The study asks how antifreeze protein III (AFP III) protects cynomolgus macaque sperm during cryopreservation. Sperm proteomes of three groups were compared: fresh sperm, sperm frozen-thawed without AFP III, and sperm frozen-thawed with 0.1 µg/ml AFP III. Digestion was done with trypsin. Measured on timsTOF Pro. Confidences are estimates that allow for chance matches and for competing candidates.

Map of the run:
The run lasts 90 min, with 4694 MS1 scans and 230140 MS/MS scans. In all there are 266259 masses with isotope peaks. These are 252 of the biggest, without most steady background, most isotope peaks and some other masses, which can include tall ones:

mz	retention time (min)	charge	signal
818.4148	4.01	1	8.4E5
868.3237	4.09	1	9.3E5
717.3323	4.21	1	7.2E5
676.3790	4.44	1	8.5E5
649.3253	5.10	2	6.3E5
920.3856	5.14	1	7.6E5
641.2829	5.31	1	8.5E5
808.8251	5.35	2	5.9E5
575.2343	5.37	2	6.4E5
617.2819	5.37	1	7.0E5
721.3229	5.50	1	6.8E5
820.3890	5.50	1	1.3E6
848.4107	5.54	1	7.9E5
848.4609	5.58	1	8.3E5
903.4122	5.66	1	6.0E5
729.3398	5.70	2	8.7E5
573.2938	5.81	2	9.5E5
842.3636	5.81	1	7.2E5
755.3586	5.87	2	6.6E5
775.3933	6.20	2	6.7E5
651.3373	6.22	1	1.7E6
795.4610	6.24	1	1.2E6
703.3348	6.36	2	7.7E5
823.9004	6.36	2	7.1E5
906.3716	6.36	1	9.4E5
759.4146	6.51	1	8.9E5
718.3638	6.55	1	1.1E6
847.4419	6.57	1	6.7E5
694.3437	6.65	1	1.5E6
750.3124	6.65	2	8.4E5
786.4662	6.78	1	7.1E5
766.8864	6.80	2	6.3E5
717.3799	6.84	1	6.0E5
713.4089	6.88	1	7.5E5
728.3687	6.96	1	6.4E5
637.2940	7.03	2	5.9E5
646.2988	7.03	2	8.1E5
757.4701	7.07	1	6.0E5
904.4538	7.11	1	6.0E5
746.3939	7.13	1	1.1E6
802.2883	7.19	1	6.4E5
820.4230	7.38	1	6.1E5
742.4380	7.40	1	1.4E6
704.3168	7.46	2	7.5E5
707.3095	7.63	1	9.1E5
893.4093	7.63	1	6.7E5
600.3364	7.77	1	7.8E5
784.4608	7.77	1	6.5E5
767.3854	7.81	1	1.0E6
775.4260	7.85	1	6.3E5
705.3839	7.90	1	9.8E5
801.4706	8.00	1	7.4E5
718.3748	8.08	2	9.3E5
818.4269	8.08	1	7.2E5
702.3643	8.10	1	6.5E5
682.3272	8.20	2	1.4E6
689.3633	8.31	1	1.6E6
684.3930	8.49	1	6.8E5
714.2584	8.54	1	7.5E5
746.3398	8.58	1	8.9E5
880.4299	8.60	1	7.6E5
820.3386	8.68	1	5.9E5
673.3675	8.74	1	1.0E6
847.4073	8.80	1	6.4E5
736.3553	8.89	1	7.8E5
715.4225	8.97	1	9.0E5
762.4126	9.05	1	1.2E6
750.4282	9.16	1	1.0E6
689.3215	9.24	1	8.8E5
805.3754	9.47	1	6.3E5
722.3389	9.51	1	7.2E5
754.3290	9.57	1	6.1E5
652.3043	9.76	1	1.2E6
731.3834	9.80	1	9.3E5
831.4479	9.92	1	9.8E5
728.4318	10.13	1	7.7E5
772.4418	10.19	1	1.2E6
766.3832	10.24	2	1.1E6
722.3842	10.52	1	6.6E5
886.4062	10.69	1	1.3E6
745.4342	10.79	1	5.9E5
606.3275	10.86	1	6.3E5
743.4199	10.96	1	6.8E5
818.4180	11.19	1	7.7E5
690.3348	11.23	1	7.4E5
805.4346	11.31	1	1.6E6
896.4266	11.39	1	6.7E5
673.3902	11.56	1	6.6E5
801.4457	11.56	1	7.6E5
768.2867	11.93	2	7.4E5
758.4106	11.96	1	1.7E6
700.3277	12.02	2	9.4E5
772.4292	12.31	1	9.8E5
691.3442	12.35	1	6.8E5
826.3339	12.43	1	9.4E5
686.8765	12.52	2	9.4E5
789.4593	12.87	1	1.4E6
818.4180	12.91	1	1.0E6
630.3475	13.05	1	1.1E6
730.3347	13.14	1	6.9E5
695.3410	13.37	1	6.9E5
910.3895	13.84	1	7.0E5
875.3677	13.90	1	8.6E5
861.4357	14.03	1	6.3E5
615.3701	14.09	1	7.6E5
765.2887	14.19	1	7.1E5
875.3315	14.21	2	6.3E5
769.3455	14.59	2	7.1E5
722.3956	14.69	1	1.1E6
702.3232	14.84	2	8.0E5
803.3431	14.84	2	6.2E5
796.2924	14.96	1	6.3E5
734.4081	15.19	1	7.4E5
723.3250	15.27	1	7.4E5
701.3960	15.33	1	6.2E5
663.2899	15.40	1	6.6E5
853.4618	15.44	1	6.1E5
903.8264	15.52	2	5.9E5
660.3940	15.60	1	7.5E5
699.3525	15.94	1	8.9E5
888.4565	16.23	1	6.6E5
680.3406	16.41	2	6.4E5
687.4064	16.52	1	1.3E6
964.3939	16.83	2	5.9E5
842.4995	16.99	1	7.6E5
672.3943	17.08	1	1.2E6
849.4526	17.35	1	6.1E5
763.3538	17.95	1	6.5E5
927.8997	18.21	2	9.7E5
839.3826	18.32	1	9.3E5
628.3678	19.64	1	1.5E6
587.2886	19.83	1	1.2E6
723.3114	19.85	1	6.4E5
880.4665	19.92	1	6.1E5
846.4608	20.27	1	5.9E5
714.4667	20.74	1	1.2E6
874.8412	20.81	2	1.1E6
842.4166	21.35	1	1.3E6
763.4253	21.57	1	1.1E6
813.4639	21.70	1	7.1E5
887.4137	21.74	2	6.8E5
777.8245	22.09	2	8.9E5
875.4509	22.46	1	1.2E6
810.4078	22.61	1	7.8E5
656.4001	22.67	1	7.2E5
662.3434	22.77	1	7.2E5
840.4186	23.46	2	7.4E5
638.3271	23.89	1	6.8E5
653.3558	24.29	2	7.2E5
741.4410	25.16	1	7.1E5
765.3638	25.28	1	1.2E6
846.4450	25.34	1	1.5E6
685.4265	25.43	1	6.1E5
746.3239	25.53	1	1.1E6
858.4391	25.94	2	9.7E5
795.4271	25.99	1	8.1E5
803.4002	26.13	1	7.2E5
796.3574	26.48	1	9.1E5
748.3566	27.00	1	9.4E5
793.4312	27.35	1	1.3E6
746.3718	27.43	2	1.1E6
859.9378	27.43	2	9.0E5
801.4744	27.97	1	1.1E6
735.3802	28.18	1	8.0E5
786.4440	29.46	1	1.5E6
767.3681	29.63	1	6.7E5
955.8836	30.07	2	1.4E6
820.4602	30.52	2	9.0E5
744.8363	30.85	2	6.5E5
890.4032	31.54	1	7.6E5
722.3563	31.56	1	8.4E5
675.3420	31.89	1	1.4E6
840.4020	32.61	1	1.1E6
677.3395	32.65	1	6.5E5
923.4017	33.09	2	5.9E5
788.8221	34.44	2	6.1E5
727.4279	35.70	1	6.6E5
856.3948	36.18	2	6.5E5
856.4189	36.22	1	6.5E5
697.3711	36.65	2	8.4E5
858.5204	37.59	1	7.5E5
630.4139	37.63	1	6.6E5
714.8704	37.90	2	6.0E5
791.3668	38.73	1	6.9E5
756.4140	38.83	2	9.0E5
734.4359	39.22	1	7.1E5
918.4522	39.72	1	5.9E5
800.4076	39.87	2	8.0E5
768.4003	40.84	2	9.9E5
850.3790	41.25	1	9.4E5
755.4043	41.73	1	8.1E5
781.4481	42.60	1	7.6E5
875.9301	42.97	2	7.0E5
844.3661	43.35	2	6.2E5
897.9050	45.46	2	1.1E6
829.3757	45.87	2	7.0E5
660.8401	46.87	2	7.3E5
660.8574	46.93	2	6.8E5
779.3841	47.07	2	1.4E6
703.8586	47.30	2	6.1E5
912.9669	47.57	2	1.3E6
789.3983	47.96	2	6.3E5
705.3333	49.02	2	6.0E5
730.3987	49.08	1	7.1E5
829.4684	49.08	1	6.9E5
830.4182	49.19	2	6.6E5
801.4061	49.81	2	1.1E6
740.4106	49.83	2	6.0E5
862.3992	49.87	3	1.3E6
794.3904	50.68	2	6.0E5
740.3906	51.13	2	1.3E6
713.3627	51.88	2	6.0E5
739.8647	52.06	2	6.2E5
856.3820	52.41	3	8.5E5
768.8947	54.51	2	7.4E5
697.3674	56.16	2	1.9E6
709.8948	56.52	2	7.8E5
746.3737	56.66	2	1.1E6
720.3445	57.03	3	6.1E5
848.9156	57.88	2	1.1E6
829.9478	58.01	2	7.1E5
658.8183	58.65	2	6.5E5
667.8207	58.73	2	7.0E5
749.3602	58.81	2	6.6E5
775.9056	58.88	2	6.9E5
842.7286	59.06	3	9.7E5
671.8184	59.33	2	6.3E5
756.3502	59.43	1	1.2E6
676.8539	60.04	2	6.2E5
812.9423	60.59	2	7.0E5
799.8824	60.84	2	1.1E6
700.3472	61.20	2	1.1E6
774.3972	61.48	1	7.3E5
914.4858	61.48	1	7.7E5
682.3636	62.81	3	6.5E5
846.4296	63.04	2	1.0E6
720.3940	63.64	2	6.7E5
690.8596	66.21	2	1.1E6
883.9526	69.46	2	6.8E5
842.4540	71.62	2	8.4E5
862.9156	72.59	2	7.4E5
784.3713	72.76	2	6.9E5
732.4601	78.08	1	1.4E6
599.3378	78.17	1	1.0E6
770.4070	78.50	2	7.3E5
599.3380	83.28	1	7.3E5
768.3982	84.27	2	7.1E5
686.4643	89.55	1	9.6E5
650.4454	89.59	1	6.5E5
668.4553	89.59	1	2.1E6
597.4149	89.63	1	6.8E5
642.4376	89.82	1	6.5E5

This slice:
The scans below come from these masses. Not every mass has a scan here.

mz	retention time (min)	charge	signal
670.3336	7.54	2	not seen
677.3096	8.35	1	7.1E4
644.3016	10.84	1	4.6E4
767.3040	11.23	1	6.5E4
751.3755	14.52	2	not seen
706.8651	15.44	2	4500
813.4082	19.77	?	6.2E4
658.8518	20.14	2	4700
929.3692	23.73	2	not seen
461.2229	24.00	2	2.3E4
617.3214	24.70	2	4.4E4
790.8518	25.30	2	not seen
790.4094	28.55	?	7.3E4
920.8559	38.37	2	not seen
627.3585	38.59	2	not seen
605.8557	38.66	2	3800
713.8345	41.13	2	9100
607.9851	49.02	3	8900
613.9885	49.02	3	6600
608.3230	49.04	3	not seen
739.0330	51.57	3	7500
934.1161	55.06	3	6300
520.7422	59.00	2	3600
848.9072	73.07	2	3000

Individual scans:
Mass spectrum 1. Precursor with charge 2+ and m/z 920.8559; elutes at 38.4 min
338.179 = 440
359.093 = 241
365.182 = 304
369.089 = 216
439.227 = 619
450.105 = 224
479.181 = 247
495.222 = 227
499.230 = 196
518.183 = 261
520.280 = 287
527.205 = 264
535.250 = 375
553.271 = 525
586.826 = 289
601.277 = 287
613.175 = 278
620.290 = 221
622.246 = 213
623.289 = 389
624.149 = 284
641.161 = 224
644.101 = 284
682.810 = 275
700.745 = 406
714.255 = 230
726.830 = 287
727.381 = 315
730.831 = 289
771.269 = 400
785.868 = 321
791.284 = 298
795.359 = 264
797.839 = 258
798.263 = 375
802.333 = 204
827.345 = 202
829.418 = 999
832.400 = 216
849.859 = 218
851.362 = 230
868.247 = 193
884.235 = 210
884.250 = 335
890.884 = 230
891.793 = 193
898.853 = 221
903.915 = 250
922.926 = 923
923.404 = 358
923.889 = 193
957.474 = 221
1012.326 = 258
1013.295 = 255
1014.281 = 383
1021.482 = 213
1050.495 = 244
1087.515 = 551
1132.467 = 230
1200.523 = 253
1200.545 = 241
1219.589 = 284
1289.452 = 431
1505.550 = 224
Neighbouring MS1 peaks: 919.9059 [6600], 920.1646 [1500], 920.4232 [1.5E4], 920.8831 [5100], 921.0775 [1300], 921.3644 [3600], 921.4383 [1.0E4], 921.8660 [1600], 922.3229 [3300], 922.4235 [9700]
Explained peaks: 338.179 y(2), 439.227 y(3), 535.250 y(8)-NH3++, 553.271 y(4), 613.175 a(5), 641.161 b(5), 829.418 y(6), 884.250 b(7), 957.474 y(7), 1012.326 b(8), 1200.545 y(9)
Sequence: C(+39.99)SC(+57.02)SYNEQYLNTYR (unlikely)

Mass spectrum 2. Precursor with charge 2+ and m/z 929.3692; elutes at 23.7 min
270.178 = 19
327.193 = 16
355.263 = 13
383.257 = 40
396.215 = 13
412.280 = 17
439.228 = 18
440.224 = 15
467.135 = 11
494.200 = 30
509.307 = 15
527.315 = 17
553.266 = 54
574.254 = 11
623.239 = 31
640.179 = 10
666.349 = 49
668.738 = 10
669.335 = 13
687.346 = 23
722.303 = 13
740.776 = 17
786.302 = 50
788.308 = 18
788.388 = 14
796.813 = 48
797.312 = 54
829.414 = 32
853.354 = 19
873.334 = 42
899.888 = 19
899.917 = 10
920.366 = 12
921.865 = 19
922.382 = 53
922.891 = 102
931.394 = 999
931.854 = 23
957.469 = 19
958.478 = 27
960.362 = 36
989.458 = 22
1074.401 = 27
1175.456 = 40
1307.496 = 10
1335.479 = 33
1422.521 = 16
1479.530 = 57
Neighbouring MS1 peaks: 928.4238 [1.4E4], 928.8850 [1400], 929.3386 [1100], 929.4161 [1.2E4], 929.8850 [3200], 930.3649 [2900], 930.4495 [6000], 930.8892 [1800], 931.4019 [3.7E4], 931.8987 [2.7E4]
Explained peaks: 439.228 y(3), 553.266 y(4), 640.179 b(5)-H2O, 666.349 y(5), 829.414 y(6), 920.366 precursor-H2O++, 957.469 y(7)
Sequence: C(+57.02)SC(+57.02)SYNEQYLNTYR (probable)

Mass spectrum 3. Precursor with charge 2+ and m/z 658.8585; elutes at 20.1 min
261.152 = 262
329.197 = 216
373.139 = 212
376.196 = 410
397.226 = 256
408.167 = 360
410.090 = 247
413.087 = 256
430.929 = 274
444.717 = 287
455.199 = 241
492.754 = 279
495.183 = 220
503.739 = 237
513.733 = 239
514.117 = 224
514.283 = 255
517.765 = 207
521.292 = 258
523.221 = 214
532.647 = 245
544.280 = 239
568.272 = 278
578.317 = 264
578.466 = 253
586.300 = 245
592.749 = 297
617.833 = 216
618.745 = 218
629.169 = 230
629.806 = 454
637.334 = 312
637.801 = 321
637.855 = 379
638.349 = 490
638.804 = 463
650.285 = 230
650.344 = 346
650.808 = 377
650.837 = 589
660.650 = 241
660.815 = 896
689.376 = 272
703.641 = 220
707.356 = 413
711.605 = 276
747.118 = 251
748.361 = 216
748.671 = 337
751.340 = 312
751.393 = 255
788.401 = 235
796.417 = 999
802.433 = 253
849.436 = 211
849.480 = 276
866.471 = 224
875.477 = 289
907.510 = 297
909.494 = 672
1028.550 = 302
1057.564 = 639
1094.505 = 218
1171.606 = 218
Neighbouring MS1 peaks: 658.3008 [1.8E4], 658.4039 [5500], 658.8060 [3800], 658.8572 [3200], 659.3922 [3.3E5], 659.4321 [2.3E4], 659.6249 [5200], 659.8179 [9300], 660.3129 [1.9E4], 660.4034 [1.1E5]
Explained peaks: -
Sequence: not identified

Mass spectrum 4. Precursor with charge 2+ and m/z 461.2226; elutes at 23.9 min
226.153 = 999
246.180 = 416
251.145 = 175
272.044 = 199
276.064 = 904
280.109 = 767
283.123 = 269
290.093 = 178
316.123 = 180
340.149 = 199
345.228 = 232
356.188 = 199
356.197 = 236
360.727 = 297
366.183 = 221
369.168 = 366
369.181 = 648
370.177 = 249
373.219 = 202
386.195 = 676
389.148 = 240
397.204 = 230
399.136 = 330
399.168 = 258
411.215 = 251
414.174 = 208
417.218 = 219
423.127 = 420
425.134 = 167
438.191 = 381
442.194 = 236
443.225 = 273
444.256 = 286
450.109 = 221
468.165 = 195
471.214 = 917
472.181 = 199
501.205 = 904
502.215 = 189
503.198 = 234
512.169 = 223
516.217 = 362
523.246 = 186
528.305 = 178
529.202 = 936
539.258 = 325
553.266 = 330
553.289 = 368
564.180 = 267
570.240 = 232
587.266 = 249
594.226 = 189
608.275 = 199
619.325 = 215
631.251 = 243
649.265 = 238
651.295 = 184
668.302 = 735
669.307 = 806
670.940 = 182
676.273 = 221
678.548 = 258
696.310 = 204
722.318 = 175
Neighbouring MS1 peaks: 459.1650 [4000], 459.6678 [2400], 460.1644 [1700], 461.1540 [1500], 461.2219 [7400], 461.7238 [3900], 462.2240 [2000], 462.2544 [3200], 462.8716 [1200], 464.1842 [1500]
Explained peaks: 226.153 a(3), 246.180 y(2), 369.181 b(4), 389.148 int(LDC(+57.02)), 472.181 int(T(-18.01)LDC(+57.02)), 529.202 b(5), 553.289 y(4), 668.302 y(5), 676.273 b(6)
Sequence: GT(-18.01)LDC(+57.02)FVK (probable)

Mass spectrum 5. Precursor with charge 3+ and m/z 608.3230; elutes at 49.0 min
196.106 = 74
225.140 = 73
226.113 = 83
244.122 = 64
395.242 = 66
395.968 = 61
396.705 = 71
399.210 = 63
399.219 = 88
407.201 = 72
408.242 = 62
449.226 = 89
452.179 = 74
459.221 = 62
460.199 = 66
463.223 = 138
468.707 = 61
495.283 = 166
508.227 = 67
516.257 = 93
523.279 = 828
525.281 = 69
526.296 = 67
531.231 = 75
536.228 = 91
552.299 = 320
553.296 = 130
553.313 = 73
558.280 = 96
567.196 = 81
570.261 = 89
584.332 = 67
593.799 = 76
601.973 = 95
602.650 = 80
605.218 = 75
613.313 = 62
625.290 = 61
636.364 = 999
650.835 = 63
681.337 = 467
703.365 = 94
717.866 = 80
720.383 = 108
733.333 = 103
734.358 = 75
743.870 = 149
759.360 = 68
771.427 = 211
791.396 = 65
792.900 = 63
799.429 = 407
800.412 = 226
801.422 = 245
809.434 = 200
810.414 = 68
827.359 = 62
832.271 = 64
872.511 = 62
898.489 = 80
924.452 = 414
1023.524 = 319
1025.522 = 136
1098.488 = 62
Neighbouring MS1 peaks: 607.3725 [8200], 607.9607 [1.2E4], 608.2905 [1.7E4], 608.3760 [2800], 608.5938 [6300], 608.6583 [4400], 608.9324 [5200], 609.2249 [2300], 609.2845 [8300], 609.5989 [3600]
Explained peaks: 396.705 y(6)-NH3++, 536.228 int(DKEY), 552.299 y(4), 593.799 y(9)++, 681.337 y(5), 717.866 b(12)++, 734.358 y(12)-H2O++, 791.396 y(13)-NH3++, 800.412 b(7), 809.434 y(6), 924.452 y(7), 1023.524 y(8)
Sequence: (-17.03)-QLLGELYVDKEYLEK (probable)

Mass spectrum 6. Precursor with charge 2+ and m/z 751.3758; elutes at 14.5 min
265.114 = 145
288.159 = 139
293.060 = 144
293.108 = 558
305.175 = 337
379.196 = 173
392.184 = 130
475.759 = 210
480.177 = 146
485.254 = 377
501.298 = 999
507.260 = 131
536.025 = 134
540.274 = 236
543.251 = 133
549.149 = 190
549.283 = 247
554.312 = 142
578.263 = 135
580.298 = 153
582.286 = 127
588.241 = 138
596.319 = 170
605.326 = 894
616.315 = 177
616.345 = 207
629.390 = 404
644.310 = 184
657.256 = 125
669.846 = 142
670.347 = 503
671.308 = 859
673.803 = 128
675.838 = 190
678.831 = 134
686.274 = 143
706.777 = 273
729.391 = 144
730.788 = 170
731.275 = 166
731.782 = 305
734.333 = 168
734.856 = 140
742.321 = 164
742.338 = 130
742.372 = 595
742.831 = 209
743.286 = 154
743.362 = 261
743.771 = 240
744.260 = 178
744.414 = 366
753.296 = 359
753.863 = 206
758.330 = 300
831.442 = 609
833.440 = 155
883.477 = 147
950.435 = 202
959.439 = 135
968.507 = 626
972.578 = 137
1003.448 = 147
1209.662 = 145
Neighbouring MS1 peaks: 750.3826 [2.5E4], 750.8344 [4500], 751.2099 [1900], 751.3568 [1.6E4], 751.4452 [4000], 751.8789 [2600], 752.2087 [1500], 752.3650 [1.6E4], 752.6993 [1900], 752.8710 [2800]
Explained peaks: 265.114 a(2), 293.108 b(2), 305.175 y(3), 475.759 y(9)-H2O++, 501.298 y(5), 540.274 y(10)-NH3++, 596.319 y(11)-H2O++, 605.326 y(11)++, 629.390 y(6), 669.846 y(12)++, 671.308 b(5), 742.372 precursor-H2O++, 744.414 y(7), 758.330 b(6), 831.442 y(8), 968.507 y(9), 1209.662 y(11)
Sequence: YELQHSDKPVGTK (confident)

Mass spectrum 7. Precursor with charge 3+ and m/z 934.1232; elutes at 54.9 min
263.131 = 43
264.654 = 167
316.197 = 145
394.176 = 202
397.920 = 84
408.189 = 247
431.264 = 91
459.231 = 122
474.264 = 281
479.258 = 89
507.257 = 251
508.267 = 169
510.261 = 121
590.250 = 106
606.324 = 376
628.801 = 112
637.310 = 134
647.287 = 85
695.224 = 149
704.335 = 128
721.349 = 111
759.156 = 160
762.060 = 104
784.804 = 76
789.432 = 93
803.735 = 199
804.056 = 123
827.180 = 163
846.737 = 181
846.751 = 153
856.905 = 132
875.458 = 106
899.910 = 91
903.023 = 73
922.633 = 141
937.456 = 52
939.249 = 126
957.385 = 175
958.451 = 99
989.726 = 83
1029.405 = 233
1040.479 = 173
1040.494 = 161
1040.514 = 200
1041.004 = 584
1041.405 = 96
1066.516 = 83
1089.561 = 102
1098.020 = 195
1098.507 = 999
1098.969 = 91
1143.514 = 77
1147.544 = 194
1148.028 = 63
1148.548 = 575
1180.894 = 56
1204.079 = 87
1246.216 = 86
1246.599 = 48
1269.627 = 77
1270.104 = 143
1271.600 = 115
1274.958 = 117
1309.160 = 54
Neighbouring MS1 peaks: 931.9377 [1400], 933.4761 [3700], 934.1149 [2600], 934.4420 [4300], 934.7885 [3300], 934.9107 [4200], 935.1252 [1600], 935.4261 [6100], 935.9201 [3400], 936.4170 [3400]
Explained peaks: 394.176 b(3), 474.264 y(4), 507.257 b(4), 606.324 b(5), 721.349 b(6), 846.737 y(24)+++, 899.910 y(17)++, 1040.514 y(20)++, 1089.561 b(10), 1098.020 y(21)++, 1147.544 y(22)++, 1204.079 y(23)++, 1269.627 y(24)++
Sequence: YVMIVDPAISSSGPAGSYRPYDEGLR (probable)

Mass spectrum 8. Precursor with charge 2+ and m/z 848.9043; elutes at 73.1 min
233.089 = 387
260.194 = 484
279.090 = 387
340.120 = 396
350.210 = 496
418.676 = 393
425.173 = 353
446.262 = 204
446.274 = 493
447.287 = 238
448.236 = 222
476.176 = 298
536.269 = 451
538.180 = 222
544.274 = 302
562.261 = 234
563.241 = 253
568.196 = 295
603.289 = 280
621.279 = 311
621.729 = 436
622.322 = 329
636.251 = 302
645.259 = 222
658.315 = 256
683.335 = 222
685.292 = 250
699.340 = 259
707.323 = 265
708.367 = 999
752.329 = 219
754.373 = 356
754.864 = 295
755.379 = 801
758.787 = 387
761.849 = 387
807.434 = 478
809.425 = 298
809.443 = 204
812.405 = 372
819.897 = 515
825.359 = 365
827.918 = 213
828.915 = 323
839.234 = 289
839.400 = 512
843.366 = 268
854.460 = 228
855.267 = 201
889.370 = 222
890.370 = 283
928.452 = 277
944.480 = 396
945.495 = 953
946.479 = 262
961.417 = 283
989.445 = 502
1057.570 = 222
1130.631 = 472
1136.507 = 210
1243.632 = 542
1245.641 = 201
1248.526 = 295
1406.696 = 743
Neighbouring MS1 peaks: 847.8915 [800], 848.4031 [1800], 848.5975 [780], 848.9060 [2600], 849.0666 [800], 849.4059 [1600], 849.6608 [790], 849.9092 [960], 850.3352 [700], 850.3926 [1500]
Explained peaks: -
Sequence: unidentified

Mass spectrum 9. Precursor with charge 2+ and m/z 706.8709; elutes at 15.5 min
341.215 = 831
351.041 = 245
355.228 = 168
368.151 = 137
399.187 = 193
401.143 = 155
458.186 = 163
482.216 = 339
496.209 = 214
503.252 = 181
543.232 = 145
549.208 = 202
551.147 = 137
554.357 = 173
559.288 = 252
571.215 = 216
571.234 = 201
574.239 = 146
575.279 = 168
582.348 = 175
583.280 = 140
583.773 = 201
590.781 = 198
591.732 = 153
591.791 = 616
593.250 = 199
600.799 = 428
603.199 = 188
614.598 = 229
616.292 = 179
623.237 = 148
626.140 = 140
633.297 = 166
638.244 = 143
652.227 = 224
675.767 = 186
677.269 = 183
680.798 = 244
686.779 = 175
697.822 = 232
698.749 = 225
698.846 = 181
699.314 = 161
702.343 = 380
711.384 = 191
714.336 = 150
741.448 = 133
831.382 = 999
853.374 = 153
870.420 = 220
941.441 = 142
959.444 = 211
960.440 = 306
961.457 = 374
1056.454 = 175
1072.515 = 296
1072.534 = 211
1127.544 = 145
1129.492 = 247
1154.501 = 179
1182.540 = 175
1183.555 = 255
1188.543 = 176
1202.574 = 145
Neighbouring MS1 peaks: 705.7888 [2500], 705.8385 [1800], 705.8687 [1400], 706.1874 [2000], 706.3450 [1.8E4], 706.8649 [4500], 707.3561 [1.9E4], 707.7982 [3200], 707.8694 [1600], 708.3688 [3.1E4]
Explained peaks: 341.215 b(3), 458.186 int(EQAE), 503.252 y(4), 554.357 a(5), 582.348 b(5), 591.791 y(10)-H2O++, 600.799 y(10)++, 702.343 y(6), 711.384 b(6), 831.382 y(7), 941.441 y(8)-H2O, 959.444 y(8), 1072.534 y(9), 1183.555 y(10)-NH3
Sequence: LVQLQEQAEAQR (confident)

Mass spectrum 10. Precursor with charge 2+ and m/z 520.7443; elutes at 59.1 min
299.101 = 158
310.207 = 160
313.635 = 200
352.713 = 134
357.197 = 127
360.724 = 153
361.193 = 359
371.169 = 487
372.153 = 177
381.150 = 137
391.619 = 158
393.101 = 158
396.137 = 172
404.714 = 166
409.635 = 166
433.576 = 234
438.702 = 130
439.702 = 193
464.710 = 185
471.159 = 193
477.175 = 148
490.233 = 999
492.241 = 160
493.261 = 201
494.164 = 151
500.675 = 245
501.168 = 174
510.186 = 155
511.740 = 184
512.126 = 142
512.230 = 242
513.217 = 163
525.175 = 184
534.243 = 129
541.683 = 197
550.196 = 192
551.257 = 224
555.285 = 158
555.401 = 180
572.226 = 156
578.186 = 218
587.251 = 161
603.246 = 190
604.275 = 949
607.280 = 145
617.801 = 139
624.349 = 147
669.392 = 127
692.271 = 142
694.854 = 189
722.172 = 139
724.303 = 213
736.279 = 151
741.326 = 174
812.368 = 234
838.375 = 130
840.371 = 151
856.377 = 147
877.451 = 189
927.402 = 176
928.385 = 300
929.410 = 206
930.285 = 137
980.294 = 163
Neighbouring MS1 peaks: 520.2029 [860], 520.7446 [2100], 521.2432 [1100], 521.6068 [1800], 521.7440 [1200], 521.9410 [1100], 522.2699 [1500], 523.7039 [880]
Explained peaks: 361.193 y(2), 371.169 y(5)++, 490.233 y(3), 511.740 precursor-H2O++, 512.230 precursor-NH3++, 587.251 y(4)-NH3, 604.275 y(4), 724.303 y(5)-NH3, 741.326 y(5), 812.368 y(6), 927.402 y(7)
Sequence: LDAHNEWR (confident)

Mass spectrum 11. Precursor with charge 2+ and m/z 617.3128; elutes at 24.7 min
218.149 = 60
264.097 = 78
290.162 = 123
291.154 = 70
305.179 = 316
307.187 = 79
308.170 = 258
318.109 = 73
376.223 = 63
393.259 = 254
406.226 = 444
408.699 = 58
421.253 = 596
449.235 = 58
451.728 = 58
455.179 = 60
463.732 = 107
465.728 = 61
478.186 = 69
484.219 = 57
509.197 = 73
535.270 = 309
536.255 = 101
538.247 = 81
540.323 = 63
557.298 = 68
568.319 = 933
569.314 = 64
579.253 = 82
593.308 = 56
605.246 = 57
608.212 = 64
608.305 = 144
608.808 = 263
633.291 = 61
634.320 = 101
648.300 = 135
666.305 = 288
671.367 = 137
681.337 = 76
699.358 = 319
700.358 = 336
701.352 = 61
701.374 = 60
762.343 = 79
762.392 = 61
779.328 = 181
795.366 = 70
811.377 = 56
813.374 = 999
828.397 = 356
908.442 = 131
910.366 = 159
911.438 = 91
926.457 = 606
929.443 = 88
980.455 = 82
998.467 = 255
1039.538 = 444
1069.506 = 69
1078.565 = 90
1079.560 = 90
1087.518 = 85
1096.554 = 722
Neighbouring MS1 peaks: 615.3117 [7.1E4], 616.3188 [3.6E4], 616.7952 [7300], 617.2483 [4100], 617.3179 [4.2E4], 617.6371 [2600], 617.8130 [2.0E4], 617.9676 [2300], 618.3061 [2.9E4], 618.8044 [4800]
Explained peaks: 218.149 y(2), 290.162 b(3)-H2O, 305.179 y(3), 308.170 b(3), 393.259 a(4), 406.226 y(4), 421.253 b(4), 463.732 y(8)++, 535.270 y(5), 540.323 a(5), 568.319 b(5), 608.305 precursor-H2O++, 648.300 y(6)-H2O, 666.305 y(6), 671.367 a(6), 699.358 b(6), 795.366 y(7)-H2O, 813.374 y(7), 828.397 b(7), 908.442 y(8)-H2O, 911.438 b(8)-H2O, 926.457 y(8), 929.443 b(8), 998.467 b(9)-H2O, 1039.538 y(9), 1069.506 b(10)-H2O, 1087.518 b(10), 1096.554 y(10)
Sequence: HGLIFMETSAK (confident)

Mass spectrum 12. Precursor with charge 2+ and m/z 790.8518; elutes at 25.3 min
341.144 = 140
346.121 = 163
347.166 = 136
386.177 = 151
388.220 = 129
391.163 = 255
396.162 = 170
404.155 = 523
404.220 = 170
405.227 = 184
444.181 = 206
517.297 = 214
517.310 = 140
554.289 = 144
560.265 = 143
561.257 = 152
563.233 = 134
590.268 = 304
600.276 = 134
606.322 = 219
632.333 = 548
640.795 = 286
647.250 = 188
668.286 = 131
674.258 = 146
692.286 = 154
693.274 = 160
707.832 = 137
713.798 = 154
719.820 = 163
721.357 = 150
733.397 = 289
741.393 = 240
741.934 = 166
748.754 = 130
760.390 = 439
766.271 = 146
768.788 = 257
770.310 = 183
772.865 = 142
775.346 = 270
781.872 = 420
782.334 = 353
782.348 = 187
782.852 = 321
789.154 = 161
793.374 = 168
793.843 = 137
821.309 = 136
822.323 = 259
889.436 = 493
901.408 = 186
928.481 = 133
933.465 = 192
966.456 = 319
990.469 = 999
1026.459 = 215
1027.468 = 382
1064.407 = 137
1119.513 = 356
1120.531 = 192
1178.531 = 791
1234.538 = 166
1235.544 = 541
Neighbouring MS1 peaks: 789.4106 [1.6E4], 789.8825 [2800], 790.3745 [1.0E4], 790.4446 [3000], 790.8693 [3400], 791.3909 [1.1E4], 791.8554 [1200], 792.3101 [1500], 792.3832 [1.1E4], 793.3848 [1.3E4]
Explained peaks: 346.121 int(DET), 347.166 b(4), 404.220 y(3), 444.181 b(5)-H2O, 517.310 y(4), 560.265 y(9)++, 632.333 y(5), 692.286 b(7), 719.820 y(12)++, 760.390 y(6), 781.872 precursor-H2O++, 782.348 precursor-NH3++, 782.852 precursor-NH3++ M+1, 821.309 b(8), 889.436 y(7), 990.469 y(8), 1064.407 b(10), 1119.513 y(9), 1234.538 y(10)
Sequence: AAGFDETEQDLTQR (confident)

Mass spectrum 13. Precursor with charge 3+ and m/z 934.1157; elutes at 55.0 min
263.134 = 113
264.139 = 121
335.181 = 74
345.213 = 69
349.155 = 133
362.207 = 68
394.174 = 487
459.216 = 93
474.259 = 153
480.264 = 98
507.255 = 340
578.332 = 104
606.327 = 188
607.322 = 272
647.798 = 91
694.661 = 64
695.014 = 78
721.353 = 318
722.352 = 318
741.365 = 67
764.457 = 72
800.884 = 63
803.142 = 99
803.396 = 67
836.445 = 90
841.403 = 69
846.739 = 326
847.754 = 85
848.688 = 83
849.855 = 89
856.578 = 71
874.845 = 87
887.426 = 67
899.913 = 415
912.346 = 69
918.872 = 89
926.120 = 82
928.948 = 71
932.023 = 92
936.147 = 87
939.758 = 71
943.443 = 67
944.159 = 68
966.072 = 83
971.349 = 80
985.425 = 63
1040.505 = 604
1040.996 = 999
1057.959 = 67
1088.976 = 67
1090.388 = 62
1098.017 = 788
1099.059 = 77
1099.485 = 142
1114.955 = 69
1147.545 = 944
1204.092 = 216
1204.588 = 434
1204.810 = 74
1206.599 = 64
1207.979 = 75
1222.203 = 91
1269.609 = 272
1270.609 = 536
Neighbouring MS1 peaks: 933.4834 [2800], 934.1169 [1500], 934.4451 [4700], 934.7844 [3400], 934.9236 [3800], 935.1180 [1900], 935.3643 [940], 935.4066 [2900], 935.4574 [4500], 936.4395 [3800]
Same precursor as scan 7 and at about the same time. Shared peaks include scan 7's y(4), y(17)++, y(20)++, y(21)++, y(22)++, y(23)++, y(24)++ and y(24)+++.
Explained peaks: 263.134 b(2), 394.174 b(3), 474.259 y(4), 507.255 b(4), 578.332 a(5), 606.327 b(5), 647.798 y(11)-H2O++, 721.353 b(6), 846.739 y(24)+++, 899.913 y(17)++, 1040.505 y(20)++, 1098.017 y(21)++, 1147.545 y(22)++, 1204.092 y(23)++, 1204.588 y(23)++ M+1, 1269.609 y(24)++
Sequence: YVMIVDPAISSSGPAGSYRPYDEGLR (probable)

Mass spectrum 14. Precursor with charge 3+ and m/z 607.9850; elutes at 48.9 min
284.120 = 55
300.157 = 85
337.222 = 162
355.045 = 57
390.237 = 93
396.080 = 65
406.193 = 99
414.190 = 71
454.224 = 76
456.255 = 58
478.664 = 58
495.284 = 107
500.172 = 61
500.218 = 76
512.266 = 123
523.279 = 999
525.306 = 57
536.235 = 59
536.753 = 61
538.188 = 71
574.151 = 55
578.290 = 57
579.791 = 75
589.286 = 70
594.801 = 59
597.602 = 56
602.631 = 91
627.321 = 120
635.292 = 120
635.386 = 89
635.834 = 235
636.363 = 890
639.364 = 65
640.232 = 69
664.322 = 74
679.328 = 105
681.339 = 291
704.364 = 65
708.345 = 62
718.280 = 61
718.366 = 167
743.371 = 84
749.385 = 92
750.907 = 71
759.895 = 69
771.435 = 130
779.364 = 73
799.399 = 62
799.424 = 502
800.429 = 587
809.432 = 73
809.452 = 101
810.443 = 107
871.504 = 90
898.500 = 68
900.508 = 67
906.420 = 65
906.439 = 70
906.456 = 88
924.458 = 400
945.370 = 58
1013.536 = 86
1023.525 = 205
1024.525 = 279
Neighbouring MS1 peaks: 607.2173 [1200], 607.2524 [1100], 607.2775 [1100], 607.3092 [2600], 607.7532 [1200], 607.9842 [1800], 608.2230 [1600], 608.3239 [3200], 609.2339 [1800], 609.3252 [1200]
Explained peaks: 337.222 b(3)-H2O, 406.193 int(EYL), 454.224 y(7)-NH3++, 495.284 a(5), 512.266 y(8)++, 523.279 b(5), 627.321 b(11)-NH3++, 635.834 b(11)++, 636.363 b(6), 664.322 y(5)-NH3, 681.339 y(5), 708.345 b(12)-H2O++, 771.435 a(7), 799.424 b(7), 809.432 y(6), 898.500 b(8), 906.456 y(7)-H2O, 924.458 y(7), 1013.536 b(9), 1023.525 y(8)
Sequence: QLLGE(-18.01)LYVDKEYLEK (possible)

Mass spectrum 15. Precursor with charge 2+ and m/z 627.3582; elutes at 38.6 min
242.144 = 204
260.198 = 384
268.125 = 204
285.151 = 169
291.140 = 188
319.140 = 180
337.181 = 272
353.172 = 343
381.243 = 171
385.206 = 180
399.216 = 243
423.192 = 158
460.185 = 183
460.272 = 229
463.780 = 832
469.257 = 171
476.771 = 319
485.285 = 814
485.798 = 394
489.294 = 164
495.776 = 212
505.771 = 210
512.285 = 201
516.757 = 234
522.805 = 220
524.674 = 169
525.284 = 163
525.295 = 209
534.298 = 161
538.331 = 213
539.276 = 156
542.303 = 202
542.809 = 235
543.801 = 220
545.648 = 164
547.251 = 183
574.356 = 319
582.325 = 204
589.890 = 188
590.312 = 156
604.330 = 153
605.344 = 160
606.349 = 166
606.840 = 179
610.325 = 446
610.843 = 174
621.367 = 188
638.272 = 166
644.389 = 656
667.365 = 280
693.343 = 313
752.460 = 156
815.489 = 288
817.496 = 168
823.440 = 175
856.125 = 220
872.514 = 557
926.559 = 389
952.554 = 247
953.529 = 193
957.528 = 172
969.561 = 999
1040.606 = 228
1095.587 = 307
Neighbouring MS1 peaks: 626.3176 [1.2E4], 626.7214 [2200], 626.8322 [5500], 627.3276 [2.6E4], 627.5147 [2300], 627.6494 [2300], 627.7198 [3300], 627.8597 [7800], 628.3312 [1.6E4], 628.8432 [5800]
Explained peaks: 260.198 y(2), 268.125 b(3)-NH3, 285.151 b(3), 385.206 int(AIAE), 460.272 y(4), 476.771 y(9)-NH3++, 485.285 y(9)++, 542.303 y(10)++, 542.809 y(10)++ M+1, 610.325 b(6), 644.389 y(6), 815.489 y(7), 872.514 y(8), 969.561 y(9)
Sequence: GLNPGK(+43.01)AIAEIK (probable)

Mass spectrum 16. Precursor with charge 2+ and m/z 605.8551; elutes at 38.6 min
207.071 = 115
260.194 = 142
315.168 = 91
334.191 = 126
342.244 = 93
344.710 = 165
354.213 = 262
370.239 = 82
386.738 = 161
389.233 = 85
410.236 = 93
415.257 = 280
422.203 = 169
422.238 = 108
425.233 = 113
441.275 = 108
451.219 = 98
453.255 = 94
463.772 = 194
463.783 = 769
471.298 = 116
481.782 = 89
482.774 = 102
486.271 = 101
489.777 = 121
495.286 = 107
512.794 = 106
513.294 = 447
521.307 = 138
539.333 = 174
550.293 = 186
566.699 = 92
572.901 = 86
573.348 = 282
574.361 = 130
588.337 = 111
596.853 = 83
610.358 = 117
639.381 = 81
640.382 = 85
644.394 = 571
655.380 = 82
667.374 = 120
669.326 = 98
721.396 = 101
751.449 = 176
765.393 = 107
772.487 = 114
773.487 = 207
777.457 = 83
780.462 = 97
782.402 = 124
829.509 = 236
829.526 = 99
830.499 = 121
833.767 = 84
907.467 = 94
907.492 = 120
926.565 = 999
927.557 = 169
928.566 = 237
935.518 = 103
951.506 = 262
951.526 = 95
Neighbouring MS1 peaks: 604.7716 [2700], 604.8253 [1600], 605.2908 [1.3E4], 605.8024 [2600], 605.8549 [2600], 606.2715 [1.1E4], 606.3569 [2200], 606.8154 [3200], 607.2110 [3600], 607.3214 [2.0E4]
Compared with scan 15, this peptide measures about 43.01 Da lighter. The peaks in common include that scan's y(2) and y(6). Shifted by that mass, divided by the ion's charge: scan 15's y(7) to 772.487, y(8) to 829.509, y(9) to 926.565, y(9)++ to 463.783.
Explained peaks: 260.194 y(2), 354.213 int(PGKA), 389.233 y(3), 415.257 y(8)++, 422.203 b(5)-NH3, 463.783 y(9)++, 550.293 b(6)-NH3, 573.348 y(5), 596.853 precursor-H2O++, 644.394 y(6), 751.449 b(8), 772.487 y(7), 829.509 y(8), 926.565 y(9), 951.526 b(10)
Sequence: GLNPGKAIAEIK (confident)

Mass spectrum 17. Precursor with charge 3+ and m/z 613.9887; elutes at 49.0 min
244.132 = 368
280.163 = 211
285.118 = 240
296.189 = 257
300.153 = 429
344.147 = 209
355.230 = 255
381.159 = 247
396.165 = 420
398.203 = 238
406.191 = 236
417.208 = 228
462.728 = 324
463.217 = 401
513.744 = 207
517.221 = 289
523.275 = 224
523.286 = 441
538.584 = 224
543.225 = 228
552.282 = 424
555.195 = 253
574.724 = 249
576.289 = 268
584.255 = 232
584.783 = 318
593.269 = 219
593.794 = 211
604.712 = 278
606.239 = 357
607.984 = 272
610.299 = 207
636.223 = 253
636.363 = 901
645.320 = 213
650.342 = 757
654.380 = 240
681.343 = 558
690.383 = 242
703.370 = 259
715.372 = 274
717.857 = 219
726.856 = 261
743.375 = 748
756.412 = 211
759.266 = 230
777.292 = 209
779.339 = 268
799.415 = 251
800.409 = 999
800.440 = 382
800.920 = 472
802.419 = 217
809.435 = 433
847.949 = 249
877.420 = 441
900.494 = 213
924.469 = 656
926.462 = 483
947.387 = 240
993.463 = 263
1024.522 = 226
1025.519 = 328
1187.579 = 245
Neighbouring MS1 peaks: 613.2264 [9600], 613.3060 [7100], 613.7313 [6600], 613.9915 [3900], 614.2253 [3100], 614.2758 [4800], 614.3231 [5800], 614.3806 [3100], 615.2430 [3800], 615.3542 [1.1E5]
Against scan 5, this peptide measures about 17.00 Da heavier. Recurring here: that scan's y(5), y(6), y(7) and y(9)++.
Explained peaks: 300.153 int(LGE), 355.230 b(3), 463.217 int(GELY), 523.286 b(5)-H2O, 593.794 y(9)++, 607.984 precursor-H2O+++, 636.363 b(6)-H2O, 650.342 y(10)++, 654.380 b(6), 681.343 y(5), 717.857 b(12)-NH3++, 743.375 y(12)++, 800.409 b(7)-NH3, 809.435 y(6), 847.949 y(14)-NH3++, 924.469 y(7)
Sequence: QLLGELYVDKEYLEK (probable)

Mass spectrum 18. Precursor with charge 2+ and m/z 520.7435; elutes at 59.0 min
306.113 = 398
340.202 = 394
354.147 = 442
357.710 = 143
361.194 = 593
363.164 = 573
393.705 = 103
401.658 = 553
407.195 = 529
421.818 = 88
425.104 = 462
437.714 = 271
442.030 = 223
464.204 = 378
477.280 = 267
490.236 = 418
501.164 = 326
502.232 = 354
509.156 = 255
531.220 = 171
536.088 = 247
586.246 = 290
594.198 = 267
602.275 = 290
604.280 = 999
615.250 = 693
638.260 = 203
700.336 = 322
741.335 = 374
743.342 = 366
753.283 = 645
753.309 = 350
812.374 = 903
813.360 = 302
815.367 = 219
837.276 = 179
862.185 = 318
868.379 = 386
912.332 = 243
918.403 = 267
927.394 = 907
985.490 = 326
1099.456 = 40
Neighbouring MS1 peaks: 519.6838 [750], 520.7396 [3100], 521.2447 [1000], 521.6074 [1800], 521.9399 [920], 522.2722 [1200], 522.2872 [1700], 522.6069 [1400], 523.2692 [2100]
Same precursor as scan 10 and at about the same time. Recurring here: that scan's y(2), y(3), y(4), y(5), y(6) and y(7).
Explained peaks: 361.194 y(2), 464.204 y(7)++, 490.236 y(3), 604.280 y(4), 741.335 y(5), 812.374 y(6), 927.394 y(7)
Sequence: LDAHNEWR (confident)

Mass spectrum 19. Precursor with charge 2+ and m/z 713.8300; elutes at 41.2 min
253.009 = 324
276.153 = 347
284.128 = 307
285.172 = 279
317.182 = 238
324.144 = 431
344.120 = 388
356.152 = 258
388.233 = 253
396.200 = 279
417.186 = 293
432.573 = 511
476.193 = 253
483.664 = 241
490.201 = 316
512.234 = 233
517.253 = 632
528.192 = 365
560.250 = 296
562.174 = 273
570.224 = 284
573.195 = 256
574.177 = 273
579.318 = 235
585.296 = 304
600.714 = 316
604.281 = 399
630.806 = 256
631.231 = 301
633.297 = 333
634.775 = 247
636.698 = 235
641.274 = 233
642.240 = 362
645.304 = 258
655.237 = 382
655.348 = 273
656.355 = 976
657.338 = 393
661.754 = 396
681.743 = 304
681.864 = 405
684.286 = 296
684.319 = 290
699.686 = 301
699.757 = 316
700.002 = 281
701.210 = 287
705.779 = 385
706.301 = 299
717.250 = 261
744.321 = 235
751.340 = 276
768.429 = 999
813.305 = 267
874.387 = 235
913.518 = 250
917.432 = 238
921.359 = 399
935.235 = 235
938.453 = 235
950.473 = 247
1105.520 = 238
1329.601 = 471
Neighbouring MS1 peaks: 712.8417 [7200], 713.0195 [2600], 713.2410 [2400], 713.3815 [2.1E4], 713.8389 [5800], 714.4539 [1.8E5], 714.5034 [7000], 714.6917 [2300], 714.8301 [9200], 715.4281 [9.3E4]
Explained peaks: 284.128 b(3), 528.192 b(5), 655.348 y(5), 768.429 y(6), 1329.601 y(11)
Sequence: PADDEMLFIYGR (likely)

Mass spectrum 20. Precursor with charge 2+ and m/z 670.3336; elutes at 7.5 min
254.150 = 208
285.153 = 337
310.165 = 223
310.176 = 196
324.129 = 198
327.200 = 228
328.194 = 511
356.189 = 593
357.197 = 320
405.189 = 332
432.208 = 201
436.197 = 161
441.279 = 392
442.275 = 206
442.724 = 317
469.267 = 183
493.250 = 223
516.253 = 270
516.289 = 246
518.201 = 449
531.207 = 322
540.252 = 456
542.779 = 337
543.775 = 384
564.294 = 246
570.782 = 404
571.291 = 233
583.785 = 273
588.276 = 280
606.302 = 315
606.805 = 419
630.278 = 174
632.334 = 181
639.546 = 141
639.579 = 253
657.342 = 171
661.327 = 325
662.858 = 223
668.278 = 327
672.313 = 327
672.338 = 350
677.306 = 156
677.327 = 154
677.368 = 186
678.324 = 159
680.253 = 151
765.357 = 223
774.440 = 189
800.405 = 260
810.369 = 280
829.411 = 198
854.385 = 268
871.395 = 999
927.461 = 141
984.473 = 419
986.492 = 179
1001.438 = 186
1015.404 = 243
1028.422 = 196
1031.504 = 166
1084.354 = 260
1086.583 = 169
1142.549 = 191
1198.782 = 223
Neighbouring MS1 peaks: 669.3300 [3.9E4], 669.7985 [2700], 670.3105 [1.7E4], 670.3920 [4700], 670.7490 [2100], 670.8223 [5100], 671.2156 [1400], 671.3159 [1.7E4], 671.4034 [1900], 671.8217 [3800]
Explained peaks: 310.176 y(2), 327.200 int(GVLG), 328.194 a(5), 356.189 b(5), 436.197 y(7)++, 441.279 a(6), 469.267 b(6), 540.252 y(4), 570.782 y(10)++, 588.276 b(12)-H2O++, 606.302 y(11)++, 606.805 y(11)++ M+1, 661.327 precursor-H2O++, 677.327 y(5), 800.405 b(9), 854.385 y(7)-NH3, 871.395 y(7), 984.473 y(8)
Sequence: GAAGVLGHHTEYK (confident)

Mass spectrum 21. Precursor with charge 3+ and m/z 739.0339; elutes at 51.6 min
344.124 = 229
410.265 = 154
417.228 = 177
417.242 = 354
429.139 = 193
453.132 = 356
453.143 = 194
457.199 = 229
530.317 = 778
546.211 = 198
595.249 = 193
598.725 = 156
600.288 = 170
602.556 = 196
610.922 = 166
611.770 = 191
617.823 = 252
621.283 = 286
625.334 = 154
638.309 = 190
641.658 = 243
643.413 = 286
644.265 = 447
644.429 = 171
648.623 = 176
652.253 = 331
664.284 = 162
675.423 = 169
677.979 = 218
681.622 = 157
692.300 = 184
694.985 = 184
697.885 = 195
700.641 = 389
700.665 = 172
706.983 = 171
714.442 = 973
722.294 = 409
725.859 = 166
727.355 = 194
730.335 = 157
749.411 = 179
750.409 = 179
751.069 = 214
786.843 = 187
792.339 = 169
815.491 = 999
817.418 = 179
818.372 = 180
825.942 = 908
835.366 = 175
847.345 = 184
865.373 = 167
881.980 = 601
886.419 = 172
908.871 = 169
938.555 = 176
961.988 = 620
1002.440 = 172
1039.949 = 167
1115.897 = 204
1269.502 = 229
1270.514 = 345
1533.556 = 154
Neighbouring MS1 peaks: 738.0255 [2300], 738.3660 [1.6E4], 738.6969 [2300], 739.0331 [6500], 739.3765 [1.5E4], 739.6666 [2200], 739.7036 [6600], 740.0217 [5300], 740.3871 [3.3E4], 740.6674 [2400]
Explained peaks: 417.242 y(4), 453.143 b(3), 530.317 y(5), 643.413 y(6), 644.265 b(11)++, 697.885 y(13)++, 714.442 y(7), 786.843 b(14)++, 815.491 y(8), 881.980 y(17)++, 961.988 y(18)++, 1269.502 b(11)-H2O, 1270.514 b(11)-H2O M+1
Sequence: EYC(+57.02)LGPTHEEAITALIAAQK (probable)

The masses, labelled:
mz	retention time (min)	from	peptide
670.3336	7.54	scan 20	GAAGVLGHHTEYK
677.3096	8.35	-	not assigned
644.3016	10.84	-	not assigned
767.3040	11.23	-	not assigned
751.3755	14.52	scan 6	YELQHSDKPVGTK
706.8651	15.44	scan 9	LVQLQEQAEAQR
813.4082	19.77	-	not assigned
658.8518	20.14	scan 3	not assigned
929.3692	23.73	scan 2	C(+57.02)SC(+57.02)SYNEQYLNTYR
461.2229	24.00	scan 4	GT(-18.01)LDC(+57.02)FVK
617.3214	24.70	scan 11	HGLIFMETSAK
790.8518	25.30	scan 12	AAGFDETEQDLTQR
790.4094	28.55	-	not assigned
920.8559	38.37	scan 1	C(+39.99)SC(+57.02)SYNEQYLNTYR (only a guess)
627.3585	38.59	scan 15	GLNPGK(+43.01)AIAEIK
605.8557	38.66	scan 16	GLNPGKAIAEIK
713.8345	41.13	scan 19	PADDEMLFIYGR (uncertain)
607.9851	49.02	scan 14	QLLGE(-18.01)LYVDKEYLEK (only a guess)
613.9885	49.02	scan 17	QLLGELYVDKEYLEK
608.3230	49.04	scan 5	(-17.03)-QLLGELYVDKEYLEK
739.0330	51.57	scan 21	EYC(+57.02)LGPTHEEAITALIAAQK
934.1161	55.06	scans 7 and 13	YVMIVDPAISSSGPAGSYRPYDEGLR
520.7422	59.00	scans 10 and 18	LDAHNEWR
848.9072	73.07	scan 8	not assigned